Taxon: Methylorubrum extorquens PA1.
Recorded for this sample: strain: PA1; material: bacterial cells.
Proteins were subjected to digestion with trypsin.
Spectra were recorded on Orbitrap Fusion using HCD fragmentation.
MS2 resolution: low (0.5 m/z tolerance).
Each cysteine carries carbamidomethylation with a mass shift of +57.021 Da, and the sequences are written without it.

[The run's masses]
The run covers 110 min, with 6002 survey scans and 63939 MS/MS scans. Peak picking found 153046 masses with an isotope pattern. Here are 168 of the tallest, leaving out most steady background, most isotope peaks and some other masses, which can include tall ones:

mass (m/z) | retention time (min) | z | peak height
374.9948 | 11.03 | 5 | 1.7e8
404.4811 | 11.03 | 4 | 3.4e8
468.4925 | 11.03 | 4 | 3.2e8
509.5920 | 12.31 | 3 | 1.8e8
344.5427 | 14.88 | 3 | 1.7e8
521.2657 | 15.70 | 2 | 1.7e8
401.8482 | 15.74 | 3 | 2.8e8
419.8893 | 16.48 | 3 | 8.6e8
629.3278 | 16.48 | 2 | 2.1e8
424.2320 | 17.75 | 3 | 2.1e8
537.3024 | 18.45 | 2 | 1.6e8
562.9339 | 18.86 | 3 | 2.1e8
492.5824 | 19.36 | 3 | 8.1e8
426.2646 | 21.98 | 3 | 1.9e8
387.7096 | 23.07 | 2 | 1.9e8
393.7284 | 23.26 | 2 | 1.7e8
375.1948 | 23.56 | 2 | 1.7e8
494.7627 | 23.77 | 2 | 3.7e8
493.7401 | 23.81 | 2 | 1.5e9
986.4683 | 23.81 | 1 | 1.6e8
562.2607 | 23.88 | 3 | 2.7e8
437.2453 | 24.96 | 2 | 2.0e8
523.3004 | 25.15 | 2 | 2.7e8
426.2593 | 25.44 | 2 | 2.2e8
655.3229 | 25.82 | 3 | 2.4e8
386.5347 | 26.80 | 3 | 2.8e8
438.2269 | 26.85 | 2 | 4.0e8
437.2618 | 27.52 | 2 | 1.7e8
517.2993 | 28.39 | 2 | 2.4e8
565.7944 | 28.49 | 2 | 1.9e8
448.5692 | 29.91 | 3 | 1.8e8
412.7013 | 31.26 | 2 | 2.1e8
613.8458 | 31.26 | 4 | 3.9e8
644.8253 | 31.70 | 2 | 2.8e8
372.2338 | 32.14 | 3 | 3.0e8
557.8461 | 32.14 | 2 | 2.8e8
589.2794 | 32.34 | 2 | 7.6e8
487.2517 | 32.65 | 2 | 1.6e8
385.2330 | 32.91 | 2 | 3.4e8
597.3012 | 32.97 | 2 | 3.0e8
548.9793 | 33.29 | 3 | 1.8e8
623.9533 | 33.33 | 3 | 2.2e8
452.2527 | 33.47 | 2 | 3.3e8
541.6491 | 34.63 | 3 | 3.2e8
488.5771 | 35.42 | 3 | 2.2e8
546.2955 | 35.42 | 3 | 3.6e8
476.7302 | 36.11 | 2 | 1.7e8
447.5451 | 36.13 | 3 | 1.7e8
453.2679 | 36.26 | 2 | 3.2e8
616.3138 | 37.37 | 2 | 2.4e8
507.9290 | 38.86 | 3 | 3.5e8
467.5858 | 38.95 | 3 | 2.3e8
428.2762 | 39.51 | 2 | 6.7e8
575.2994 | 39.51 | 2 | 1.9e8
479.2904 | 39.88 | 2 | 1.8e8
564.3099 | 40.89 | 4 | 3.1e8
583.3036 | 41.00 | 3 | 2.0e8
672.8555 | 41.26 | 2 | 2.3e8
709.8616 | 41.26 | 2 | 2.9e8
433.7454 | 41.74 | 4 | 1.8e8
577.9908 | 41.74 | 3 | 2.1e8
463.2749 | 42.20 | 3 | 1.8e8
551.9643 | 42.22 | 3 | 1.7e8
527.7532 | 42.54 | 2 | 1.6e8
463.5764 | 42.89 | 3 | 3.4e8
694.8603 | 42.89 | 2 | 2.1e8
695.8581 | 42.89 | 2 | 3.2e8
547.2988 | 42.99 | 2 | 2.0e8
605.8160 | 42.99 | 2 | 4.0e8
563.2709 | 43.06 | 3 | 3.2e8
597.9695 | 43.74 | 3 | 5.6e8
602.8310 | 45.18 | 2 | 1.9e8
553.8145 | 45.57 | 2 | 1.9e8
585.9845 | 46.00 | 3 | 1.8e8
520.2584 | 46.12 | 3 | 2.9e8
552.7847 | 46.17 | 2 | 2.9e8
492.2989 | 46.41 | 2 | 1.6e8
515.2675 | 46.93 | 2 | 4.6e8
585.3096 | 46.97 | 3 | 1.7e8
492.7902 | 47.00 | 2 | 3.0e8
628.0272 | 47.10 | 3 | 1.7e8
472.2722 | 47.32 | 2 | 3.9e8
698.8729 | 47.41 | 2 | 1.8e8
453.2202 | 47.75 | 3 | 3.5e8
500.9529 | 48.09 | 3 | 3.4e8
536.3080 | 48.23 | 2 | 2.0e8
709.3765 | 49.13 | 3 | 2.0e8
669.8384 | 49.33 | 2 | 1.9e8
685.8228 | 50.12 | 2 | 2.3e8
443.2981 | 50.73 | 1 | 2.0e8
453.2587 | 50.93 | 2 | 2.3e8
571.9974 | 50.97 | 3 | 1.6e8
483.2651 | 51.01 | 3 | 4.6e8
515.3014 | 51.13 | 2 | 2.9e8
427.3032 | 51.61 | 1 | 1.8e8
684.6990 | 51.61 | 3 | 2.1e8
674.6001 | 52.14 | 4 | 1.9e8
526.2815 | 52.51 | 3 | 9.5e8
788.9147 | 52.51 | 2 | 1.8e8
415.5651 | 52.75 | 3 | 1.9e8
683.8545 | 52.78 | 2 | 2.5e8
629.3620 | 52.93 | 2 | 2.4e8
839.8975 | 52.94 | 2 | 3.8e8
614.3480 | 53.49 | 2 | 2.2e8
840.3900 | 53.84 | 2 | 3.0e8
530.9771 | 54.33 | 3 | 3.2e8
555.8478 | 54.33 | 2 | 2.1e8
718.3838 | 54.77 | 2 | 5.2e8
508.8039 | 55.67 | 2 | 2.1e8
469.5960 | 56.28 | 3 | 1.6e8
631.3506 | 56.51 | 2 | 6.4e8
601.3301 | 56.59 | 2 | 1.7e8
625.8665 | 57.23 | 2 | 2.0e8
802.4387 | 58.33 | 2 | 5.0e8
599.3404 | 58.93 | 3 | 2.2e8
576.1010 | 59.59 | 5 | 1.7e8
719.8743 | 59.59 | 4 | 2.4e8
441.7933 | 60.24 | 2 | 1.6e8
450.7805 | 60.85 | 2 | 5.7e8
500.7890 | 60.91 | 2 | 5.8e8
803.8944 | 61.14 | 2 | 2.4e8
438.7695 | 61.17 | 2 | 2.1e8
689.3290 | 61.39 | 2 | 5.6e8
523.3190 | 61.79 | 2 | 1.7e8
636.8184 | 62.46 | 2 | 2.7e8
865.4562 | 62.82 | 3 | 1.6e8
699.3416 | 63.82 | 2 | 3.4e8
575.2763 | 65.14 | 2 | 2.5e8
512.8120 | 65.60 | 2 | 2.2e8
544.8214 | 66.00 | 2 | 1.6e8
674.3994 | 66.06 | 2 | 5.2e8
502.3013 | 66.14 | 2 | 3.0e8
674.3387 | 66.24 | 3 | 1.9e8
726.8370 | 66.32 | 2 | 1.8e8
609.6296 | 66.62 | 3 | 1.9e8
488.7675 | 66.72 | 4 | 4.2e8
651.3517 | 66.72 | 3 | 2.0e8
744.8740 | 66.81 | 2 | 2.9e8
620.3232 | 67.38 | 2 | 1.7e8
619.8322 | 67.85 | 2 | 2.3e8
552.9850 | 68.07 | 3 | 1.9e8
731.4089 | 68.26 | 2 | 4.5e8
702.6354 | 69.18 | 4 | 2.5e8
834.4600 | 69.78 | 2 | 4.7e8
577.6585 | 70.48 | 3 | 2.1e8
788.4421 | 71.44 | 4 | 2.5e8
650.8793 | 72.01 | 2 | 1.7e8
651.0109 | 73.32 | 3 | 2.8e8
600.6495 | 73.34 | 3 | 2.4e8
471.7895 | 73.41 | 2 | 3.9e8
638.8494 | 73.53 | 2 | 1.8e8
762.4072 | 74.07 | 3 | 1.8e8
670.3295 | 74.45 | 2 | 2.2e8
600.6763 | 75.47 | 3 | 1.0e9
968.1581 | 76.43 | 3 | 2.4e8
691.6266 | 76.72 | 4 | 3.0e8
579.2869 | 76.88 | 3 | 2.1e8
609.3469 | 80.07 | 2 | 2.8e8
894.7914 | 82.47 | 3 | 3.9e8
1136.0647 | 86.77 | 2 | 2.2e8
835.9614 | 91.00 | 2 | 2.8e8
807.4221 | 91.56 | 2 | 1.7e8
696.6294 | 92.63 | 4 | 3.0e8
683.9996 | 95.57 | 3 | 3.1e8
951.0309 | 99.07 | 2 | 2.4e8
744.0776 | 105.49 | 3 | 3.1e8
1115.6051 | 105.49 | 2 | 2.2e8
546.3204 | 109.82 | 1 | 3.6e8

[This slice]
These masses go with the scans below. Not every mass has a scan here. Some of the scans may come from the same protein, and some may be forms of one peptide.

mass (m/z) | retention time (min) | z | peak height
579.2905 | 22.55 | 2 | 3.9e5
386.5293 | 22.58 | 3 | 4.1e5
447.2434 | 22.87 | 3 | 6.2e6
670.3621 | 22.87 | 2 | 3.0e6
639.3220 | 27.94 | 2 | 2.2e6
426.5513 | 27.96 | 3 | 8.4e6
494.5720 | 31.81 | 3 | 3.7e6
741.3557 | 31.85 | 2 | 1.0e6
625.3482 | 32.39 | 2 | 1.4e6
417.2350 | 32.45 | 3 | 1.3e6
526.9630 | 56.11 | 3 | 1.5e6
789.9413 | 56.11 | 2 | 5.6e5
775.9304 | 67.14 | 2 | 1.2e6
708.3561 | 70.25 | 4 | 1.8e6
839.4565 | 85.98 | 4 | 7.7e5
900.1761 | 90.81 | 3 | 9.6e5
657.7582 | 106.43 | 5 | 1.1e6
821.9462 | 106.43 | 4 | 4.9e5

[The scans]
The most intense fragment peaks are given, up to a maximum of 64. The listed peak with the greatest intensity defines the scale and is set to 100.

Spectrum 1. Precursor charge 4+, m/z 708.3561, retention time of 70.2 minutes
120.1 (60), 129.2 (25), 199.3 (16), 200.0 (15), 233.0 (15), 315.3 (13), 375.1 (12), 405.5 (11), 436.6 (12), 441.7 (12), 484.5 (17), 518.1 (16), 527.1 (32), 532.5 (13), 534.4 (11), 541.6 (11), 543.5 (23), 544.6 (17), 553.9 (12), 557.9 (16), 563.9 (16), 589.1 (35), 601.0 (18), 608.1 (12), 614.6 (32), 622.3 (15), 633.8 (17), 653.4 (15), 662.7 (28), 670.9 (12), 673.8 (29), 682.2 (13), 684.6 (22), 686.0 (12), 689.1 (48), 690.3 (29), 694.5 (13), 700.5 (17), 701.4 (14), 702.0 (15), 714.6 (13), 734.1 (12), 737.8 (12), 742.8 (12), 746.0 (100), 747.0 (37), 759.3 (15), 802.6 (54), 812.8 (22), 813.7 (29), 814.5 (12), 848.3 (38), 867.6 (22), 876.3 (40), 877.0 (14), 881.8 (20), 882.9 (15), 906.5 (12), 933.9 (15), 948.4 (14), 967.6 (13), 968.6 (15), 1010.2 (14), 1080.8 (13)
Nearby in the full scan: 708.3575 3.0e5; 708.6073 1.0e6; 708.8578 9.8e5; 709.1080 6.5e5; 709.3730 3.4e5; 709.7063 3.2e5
Assignments: y8 = 948.4 | y10++ +LD = 589.1 | y11++ +E = 653.4 | y12++ +A = 689.1 | y13++ +N = 746.0 | y14++ +L = 802.6 | y15++ +F = 876.3 | y16+++ +L = 622.3 | b9 = 967.6 | b9++ = 484.5 | b11++ +LF = 614.6 | b12++ +L = 670.9 | Imm-F = 120.1
Sequences that fit: {"IGQIHYTPGLFLNAELDKASEDNER": "firm"}

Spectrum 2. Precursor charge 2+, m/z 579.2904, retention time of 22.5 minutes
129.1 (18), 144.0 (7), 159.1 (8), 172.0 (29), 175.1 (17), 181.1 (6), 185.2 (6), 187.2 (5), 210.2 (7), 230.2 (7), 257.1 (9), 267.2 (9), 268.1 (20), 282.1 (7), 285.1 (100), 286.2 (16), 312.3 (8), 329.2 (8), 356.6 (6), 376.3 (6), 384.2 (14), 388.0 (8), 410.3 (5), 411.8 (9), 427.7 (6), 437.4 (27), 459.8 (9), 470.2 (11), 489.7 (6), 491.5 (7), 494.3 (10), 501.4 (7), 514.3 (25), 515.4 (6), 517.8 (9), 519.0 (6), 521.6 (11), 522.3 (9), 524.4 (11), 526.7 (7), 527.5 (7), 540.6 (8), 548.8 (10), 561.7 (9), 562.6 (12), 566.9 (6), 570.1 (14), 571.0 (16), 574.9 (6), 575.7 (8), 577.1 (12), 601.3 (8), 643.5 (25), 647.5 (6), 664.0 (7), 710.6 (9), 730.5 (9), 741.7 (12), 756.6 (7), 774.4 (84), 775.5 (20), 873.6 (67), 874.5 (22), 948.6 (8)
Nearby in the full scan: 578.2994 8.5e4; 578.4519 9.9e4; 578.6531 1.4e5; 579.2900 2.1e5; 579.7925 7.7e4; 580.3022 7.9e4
Assignments: y1 +R = 175.1 | y2 +H = 312.3 | y4 +TT = 514.3 | y5 +E = 643.5 | y6 +M = 774.4 | y7 +V = 873.6 | y7++ = 437.4 | y9++ +GL = 522.3 | b2 +NG = 172.0 | b3 +L = 285.1 | b4 +V = 384.2 | b3-H2O = 267.2 | b3-NH3 = 268.1 | a2 = 144.0 | a3 = 257.1 | y6 isotope = 775.5 | y7 isotope = 874.5
Sequences that fit: {"NGLVMETTHR": "firm"}

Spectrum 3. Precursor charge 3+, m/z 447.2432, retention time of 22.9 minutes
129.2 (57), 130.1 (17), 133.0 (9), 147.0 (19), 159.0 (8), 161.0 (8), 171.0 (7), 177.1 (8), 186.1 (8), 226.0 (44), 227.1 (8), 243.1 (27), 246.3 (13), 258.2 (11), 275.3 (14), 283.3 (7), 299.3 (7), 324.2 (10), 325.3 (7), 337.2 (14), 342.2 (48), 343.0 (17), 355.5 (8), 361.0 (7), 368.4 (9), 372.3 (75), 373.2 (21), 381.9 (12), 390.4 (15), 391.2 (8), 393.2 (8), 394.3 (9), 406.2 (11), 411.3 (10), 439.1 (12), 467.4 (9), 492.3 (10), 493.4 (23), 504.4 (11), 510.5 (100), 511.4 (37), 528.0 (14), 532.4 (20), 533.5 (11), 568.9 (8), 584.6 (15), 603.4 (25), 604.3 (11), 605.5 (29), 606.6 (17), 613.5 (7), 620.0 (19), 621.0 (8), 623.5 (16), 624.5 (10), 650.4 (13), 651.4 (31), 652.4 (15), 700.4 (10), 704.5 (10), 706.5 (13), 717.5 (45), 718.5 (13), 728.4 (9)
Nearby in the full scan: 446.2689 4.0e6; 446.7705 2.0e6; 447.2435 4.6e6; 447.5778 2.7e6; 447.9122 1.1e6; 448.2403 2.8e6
Assignments: y2 +QK = 275.3 | y3 +P = 372.3 | y4 +C = 532.4 | y5 +A = 603.4 | y6 +N = 717.5 | y11++ = 613.5 | b2 +NK = 243.1 | b3 +V = 342.2 | b5 +PA = 510.5 | b6 +L = 623.5 | y1-H2O = 129.2 | b3-H2O = 324.2 | b5-H2O = 492.3 | y3 isotope = 373.2 | b5 isotope = 511.4 | y5 isotope = 604.3 | y6 isotope = 718.5
Sequences that fit: {"NKVPALNACPQK": "firm"}

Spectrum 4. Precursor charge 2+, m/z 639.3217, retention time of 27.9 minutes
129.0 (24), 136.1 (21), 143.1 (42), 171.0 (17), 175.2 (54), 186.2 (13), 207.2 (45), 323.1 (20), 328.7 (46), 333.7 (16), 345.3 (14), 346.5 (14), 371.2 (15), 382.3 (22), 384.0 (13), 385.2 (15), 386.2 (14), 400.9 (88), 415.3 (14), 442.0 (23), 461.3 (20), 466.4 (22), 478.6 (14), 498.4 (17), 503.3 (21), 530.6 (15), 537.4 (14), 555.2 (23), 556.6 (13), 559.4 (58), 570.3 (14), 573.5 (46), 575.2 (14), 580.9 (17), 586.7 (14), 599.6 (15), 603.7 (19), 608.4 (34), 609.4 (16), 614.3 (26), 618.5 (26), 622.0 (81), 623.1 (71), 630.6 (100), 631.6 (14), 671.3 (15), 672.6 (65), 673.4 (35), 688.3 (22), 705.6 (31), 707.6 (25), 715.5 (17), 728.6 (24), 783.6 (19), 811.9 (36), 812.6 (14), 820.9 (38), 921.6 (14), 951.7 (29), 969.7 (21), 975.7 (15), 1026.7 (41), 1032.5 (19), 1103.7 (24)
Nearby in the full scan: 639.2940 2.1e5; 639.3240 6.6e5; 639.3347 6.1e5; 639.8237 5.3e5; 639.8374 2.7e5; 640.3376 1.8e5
Assignments: y1 +R = 175.2 | y5 = 573.5 | y7++ +AR = 400.9 | b7 = 705.6 | b11 = 1103.7 | y7-NH3 = 783.6 | a2 = 207.2 | precursor-H2O++ = 630.6 | Imm-Y = 136.1
Sequences that fit: {"AYGGEARPFGPR": "good"}

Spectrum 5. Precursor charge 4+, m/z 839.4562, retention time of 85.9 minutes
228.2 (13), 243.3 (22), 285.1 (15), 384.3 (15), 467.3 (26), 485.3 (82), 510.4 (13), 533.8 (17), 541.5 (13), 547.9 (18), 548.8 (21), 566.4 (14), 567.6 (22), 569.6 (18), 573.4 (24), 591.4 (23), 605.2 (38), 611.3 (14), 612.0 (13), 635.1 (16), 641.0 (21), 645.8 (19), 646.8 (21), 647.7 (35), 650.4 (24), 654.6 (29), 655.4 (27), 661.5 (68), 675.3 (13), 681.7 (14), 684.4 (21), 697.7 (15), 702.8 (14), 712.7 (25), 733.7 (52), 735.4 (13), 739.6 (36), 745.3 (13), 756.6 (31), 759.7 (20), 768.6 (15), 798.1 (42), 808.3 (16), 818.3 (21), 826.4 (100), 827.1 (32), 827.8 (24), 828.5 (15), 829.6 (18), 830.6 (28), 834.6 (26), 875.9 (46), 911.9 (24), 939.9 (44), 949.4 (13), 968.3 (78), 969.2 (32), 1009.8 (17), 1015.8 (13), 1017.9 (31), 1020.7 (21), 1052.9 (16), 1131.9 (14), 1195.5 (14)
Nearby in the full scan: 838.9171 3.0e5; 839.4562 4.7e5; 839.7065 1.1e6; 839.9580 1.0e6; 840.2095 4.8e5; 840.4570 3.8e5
Assignments: y4 = 485.3 | y4++ = 243.3 | y15++ = 733.7 | y18++ +GGA = 826.4 | y19++ +V = 875.9 | y21++ +GA = 939.9 | y22++ +G = 968.3 | y23++ +V = 1017.9 | b8 = 756.6 | b12++ = 547.9 | b14++ +GG = 605.2 | b15++ +I = 661.5 | b17++ +VG = 739.6
Sequences that fit: {"GAAEGDRVAGPIGGIVGGAVGGAVGGVNGVLGIDPGRR": "good"}

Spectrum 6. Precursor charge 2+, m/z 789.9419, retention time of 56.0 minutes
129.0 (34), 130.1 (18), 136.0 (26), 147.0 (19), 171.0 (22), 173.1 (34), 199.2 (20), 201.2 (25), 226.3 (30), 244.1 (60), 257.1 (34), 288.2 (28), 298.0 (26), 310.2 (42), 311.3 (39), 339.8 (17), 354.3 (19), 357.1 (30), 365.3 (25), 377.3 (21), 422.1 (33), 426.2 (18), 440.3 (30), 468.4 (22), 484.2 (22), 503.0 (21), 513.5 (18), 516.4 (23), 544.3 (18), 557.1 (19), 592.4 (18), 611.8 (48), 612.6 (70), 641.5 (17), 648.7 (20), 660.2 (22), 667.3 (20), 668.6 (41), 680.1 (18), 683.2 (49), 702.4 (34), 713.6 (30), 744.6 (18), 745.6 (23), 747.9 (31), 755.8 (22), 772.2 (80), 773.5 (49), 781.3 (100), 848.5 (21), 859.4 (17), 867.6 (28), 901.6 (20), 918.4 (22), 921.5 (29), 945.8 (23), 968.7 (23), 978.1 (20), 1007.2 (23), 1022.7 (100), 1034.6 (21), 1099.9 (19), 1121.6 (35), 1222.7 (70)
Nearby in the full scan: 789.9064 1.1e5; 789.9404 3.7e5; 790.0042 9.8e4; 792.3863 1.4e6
Assignments: y1 +K = 147.0 | y2 +Y = 310.2 | y8 = 921.5 | y9 +T = 1022.7 | y10 +V = 1121.6 | y11 +T = 1222.7 | y11++ = 611.8 | y12++ +I = 668.6 | b2 +EN = 244.1 | b3 +I = 357.1 | y1-H2O = 129.0 | y9-H2O++ = 503.0 | b4-H2O = 440.3 | b6-NH3 = 641.5 | precursor-H2O++ = 781.3 | Imm-Y = 136.0
Sequences that fit: {"ENITVTDIKGVVYK": "firm"}

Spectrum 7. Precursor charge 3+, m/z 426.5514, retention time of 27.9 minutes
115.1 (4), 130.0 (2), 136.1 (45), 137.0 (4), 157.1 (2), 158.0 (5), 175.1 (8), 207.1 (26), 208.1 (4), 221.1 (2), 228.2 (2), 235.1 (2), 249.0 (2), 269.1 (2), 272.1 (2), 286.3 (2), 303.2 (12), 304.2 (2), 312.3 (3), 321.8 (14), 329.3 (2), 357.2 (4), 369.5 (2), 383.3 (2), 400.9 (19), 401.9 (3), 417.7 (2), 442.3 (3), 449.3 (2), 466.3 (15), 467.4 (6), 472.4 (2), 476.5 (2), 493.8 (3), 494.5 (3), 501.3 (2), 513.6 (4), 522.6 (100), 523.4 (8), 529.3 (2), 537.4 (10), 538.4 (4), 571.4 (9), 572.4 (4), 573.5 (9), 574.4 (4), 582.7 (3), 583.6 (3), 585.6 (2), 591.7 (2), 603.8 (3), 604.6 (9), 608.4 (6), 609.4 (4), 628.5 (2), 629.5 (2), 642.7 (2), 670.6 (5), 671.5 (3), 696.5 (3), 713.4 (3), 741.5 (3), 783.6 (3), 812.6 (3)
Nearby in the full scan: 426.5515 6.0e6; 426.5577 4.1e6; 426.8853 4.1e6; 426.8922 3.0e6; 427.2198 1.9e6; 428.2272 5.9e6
The same neutral mass as scan 4, in a different charge state and at about the same time. Recurring here: scan 4's y1, y5 and y7++.
Assignments: y1 +R = 175.1 | y5 = 573.5 | y7++ +AR = 400.9 | y9++ +GE = 493.8 | y10++ +G = 522.6 | y11++ +Y = 603.8 | b2 +AY = 235.1 | b9-H2O++ = 466.3 | a2 = 207.1 | Imm-Y = 136.1 | y5 isotope = 574.4
Sequences that fit: {"AYGGEARPFGPR": "firm"}

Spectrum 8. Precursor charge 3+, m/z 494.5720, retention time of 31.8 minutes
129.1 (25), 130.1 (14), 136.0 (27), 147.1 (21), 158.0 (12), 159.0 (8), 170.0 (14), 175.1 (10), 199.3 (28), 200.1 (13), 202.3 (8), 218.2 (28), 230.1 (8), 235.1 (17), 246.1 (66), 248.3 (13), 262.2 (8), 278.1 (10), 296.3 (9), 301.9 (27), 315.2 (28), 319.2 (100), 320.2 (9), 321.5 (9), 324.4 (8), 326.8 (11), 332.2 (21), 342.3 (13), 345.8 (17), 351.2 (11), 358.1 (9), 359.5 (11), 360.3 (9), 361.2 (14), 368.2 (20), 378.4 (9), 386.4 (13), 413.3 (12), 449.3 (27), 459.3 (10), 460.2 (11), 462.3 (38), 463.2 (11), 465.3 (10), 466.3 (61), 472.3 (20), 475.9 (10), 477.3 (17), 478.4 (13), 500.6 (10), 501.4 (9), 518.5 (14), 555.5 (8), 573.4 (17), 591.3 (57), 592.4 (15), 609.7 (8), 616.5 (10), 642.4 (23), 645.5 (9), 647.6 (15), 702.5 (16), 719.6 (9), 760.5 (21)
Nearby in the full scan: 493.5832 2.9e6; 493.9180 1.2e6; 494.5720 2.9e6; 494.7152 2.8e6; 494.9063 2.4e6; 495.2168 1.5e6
Assignments: y1 +R = 175.1 | y2 +A = 246.1 | y3 +D = 361.2 | y4 +T = 462.3 | y5 +E = 591.3 | y6++ +Q = 360.3 | y8++ +YA = 477.3 | b2 +WK = 315.2 | Imm-Y = 136.0 | y4 isotope = 463.2 | y5 isotope = 592.4
Sequences that fit: {"WKDVYAQETDAR": "firm"}

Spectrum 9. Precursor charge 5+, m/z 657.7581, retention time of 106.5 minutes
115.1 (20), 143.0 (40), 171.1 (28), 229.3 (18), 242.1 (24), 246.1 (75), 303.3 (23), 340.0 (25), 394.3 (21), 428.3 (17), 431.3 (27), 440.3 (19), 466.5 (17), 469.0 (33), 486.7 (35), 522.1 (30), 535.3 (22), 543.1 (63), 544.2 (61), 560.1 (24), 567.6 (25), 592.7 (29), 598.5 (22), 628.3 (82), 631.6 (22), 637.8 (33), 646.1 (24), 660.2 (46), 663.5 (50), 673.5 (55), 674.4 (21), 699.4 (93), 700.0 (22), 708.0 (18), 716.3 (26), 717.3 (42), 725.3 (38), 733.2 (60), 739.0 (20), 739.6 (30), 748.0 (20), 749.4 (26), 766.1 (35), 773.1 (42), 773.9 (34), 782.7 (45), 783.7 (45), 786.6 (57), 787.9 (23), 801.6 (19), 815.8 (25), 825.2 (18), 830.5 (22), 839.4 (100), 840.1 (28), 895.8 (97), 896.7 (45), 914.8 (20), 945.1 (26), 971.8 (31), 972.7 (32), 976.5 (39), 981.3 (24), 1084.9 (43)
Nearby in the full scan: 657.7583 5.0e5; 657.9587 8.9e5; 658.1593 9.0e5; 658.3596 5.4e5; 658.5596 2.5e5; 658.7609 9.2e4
Assignments: y2 +KR = 303.3 | y4 +AG = 431.3 | y6 +EL = 673.5 | y7 +L = 786.6 | y9 +NA = 971.8 | y10 +L = 1084.9 | y10++ = 543.1 | y13++ +AAV = 663.5 | y18+++ = 598.5 | b2 +MN = 246.1 | b9++ = 535.3 | b14++ = 782.7 | b16++ +II = 895.8 | b17++ +V = 945.1 | b26+++ = 914.8 | a4 = 428.3 | y11++ or y18-H2O+++ = 592.7 | y22+++ or y15-H2O++ = 739.6 | b7 or b15++ = 839.4 | y20++ or y28+++ = 976.5 | y6 isotope = 674.4
Sequences that fit: {"MNIPVFHDDQHGTAIIVAAAVLNALELAGKR": "firm"}

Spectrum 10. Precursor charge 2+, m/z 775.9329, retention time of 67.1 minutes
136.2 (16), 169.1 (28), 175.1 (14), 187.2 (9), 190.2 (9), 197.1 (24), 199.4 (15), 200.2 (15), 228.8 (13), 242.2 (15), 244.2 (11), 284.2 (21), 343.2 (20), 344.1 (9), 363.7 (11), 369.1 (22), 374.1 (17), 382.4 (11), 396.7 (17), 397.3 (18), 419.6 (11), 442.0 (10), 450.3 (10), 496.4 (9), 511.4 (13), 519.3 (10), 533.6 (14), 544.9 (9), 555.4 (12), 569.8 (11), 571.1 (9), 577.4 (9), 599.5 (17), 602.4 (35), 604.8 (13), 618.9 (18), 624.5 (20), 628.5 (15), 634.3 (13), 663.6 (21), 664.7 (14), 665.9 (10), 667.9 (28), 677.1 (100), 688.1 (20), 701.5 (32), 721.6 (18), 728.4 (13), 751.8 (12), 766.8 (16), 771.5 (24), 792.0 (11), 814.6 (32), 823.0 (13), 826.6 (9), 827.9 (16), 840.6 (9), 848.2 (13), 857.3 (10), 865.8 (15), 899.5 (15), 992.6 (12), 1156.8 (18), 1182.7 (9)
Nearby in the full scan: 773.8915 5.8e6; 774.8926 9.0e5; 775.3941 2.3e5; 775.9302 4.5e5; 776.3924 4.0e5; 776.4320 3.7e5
Assignments: y1 +R = 175.1 | y6 = 602.4 | y7 +V = 701.5 | y8 +I = 814.6 | y12 = 1156.8 | y13++ +V = 628.5 | y14++ +P = 677.1 | b2 +VV = 199.4 | b7 = 624.5
Sequences that fit: {"VVPVGDGLIVSPADGR": "fair"}

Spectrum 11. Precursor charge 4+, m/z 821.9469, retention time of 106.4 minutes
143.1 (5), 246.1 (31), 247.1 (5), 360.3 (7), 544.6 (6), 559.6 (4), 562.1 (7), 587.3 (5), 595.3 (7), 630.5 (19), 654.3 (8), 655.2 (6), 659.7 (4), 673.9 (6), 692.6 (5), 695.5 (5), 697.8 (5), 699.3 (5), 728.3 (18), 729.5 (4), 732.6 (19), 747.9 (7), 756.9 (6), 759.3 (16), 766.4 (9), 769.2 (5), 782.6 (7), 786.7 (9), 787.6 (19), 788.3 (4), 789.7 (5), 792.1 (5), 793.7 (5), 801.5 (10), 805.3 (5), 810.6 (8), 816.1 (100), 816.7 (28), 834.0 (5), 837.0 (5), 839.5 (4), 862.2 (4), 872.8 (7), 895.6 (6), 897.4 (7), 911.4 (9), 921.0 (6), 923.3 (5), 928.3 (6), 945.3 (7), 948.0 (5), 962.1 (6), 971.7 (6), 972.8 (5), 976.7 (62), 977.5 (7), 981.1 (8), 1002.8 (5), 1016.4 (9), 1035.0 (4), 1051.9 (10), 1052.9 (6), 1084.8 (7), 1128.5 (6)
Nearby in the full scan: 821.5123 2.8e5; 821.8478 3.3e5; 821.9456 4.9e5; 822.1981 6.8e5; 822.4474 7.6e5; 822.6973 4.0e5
The same neutral mass as scan 9, in a different charge state and at about the same time. Recurring here: that scan's b2, b16++, y7 and y10.
Assignments: y3 +GKR = 360.3 | y5 +LA = 544.6 | y7 +LE = 786.7 | y10 +LNA = 1084.8 | y16++ = 805.3 | y18++ +AI = 897.4 | y24+++ = 816.1 | b2 +MN = 246.1 | b16++ = 895.6 | b17+++ +V = 630.5 | b18+++ +A = 654.3 | b19++ +A = 1016.4 | b20++ +A = 1051.9 | b22-H2O+++ = 766.4
Sequences that fit: {"MNIPVFHDDQHGTAIIVAAAVLNALELAGKR": "firm"}

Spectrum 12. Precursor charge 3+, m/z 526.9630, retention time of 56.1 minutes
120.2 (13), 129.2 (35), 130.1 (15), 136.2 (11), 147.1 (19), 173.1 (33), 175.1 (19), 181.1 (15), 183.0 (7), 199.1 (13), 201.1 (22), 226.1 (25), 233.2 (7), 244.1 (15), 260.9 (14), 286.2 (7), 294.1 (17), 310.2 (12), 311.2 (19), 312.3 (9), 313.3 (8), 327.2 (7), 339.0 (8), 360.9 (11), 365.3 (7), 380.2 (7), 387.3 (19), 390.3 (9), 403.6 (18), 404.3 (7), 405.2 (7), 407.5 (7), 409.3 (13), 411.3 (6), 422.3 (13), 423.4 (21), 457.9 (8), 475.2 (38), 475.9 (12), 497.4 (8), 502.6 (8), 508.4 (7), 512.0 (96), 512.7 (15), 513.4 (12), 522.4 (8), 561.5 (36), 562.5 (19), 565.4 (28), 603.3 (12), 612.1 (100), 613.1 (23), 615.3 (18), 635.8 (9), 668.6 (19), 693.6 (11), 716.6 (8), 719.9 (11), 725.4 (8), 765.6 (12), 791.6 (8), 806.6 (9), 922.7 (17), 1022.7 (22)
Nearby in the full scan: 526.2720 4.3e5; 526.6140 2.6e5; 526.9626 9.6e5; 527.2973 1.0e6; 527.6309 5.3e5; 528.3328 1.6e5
The same neutral mass as scan 6, at another charge and at about the same time. Shared peaks include scan 6's b2, y1, y2, y9, y11++ and y12++.
Assignments: y1 +K = 147.1 | y2 +Y = 310.2 | y3 +V = 409.3 | y4 +V = 508.4 | y5 +G = 565.4 | y6 +K = 693.6 | y7 +I = 806.6 | y7++ = 404.3 | y9 +TD = 1022.7 | y9++ = 512.0 | y10++ +V = 561.5 | y11++ +T = 612.1 | y12++ +I = 668.6 | y13++ +N = 725.4 | b2 +EN = 244.1 | b7++ = 387.3 | b12++ = 635.8 | y1-H2O = 129.2 | y13-H2O++ = 716.6 | b2-H2O = 226.1 | Imm-Y = 136.2
Sequences that fit: {"ENITVTDIKGVVYK": "firm"}

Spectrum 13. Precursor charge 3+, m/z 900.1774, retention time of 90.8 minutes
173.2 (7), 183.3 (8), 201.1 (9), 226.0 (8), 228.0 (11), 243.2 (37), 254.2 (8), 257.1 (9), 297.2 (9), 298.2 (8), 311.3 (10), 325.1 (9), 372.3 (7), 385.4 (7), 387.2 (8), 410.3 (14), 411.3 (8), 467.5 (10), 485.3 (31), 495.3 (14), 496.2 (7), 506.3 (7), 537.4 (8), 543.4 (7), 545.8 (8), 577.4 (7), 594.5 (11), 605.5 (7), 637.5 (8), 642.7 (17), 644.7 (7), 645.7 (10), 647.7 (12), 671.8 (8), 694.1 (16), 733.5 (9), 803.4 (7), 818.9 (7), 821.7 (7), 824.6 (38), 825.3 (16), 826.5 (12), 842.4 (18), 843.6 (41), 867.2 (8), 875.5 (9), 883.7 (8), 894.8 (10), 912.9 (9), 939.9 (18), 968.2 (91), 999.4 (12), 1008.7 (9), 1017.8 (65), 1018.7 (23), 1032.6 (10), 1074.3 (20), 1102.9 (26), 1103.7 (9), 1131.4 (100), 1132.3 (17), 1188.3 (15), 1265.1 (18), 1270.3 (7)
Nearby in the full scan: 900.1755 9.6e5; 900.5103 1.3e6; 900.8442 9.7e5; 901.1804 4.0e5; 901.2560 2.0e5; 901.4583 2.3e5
Relative to scan 5, the neutral mass is about 656.29 Da lighter. Shared peaks include scan 5's y4, y4++, y15++, y19++, y21++, y22++ and y23++.
Assignments: y4 = 485.3 | y4++ = 243.2 | y8 = 883.7 | y11++ +NGV = 577.4 | y15++ = 733.5 | y19++ = 875.5 | y21++ +GA = 939.9 | y22++ +G = 968.2 | y23++ +V = 1017.8 | y24++ +I = 1074.3 | y25++ +G = 1102.9 | y26++ +G = 1131.4 | y28+++ +PI = 824.6 | y29++ +G = 1265.1 | y29+++ = 843.6 | b3 +VAG = 228.0 | b4 +P = 325.1 | b6 +IG = 495.3 | y23-H2O++ = 1008.7 | b10-H2O = 803.4 | a4 = 297.2 | a5 = 410.3 | a8 = 637.5
Sequences that fit: {"VAGPIGGIVGGAVGGAVGGVNGVLGIDPGRR": "firm"}

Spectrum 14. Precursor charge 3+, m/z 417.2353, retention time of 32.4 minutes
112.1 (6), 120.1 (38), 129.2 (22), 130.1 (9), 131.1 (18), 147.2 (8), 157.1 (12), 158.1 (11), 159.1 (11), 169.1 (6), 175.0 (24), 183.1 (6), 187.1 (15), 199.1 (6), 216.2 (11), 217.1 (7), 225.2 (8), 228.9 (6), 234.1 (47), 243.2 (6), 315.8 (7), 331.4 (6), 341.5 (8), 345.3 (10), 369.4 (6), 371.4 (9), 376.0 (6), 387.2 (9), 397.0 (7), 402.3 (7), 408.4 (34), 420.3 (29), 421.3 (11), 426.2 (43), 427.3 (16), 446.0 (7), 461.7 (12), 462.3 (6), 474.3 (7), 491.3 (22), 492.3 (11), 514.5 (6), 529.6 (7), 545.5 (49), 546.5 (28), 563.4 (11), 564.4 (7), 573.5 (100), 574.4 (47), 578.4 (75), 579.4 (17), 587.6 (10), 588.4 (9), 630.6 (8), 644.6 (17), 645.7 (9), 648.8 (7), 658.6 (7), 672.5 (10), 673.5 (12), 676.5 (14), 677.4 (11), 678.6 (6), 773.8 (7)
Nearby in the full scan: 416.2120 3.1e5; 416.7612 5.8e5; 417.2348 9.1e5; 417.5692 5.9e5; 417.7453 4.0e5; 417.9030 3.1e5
Assignments: y1 +K = 147.2 | y2 +S = 234.1 | y4 +GE = 420.3 | y5 +A = 491.3 | y6 +S = 578.4 | b3 +RIV = 369.4 | b4 +G = 426.2 | b5 +F = 573.5 | b6 +V = 672.5 | y2-H2O = 216.2 | y3-H2O = 345.3 | y4-H2O = 402.3 | y5-NH3 = 474.3 | b4-H2O = 408.4 | b7-H2O++ = 371.4 | a1 or y1-H2O = 129.2 | Imm-F = 120.1 | y4 isotope = 421.3 | b4 isotope = 427.3 | b5 isotope = 574.4 | y6 isotope = 579.4
Sequences that fit: {"RIVGFVSAGESK": "firm"}

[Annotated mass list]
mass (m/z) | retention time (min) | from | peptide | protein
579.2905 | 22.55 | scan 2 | NGLVMETTHR | psd
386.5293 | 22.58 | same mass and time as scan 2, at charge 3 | NGLVMETTHR | psd
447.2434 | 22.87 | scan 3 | NKVPALNACPQK | rpsL
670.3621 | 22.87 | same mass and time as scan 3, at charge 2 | NKVPALNACPQK | rpsL
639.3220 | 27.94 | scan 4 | AYGGEARPFGPR | dme
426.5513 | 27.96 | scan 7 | AYGGEARPFGPR | dme
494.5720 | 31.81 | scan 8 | WKDVYAQETDAR | dme
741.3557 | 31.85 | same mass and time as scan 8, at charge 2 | WKDVYAQETDAR | dme
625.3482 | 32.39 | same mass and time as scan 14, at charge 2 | RIVGFVSAGESK | psd
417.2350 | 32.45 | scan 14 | RIVGFVSAGESK | psd
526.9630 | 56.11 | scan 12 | ENITVTDIKGVVYK | dme
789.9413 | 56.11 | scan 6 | ENITVTDIKGVVYK | dme
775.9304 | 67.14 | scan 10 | VVPVGDGLIVSPADGR (uncertain) | psd, if the peptide is right
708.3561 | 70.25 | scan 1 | IGQIHYTPGLFLNAELDKASEDNER | psd
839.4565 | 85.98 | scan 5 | GAAEGDRVAGPIGGIVGGAVGGAVGGVNGVLGIDPGRR | Uncharacterized protein (A0A1S1P2Z8)
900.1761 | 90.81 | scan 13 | VAGPIGGIVGGAVGGAVGGVNGVLGIDPGRR | Uncharacterized protein (A0A1S1P2Z8)
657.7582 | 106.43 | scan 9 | MNIPVFHDDQHGTAIIVAAAVLNALELAGKR | dme
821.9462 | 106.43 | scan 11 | MNIPVFHDDQHGTAIIVAAAVLNALELAGKR | dme

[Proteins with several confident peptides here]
- Scans 1, 2 and 14: 3 peptides of Phosphatidylserine decarboxylase proenzyme (psd, B7KVN4, Methylorubrum extorquens). These scans cover residues 119-153 and 171-182 of its 236 residues. Scan 10 may belong here too.
- Scans 4, 6, 7, 8, 9, 11 and 12: 4 peptides of NAD-dependent malic enzyme (dme, A0A1S1P810, Methylorubrum extorquens). These scans cover residues 158-188, 218-231, 240-251 and 369-380 of its 777 residues.
- Scans 5 and 13: 2 peptides of Uncharacterized protein (BK022_14800, A0A1S1P2Z8, Methylorubrum extorquens). These scans cover residues 34-71 of its 96 residues.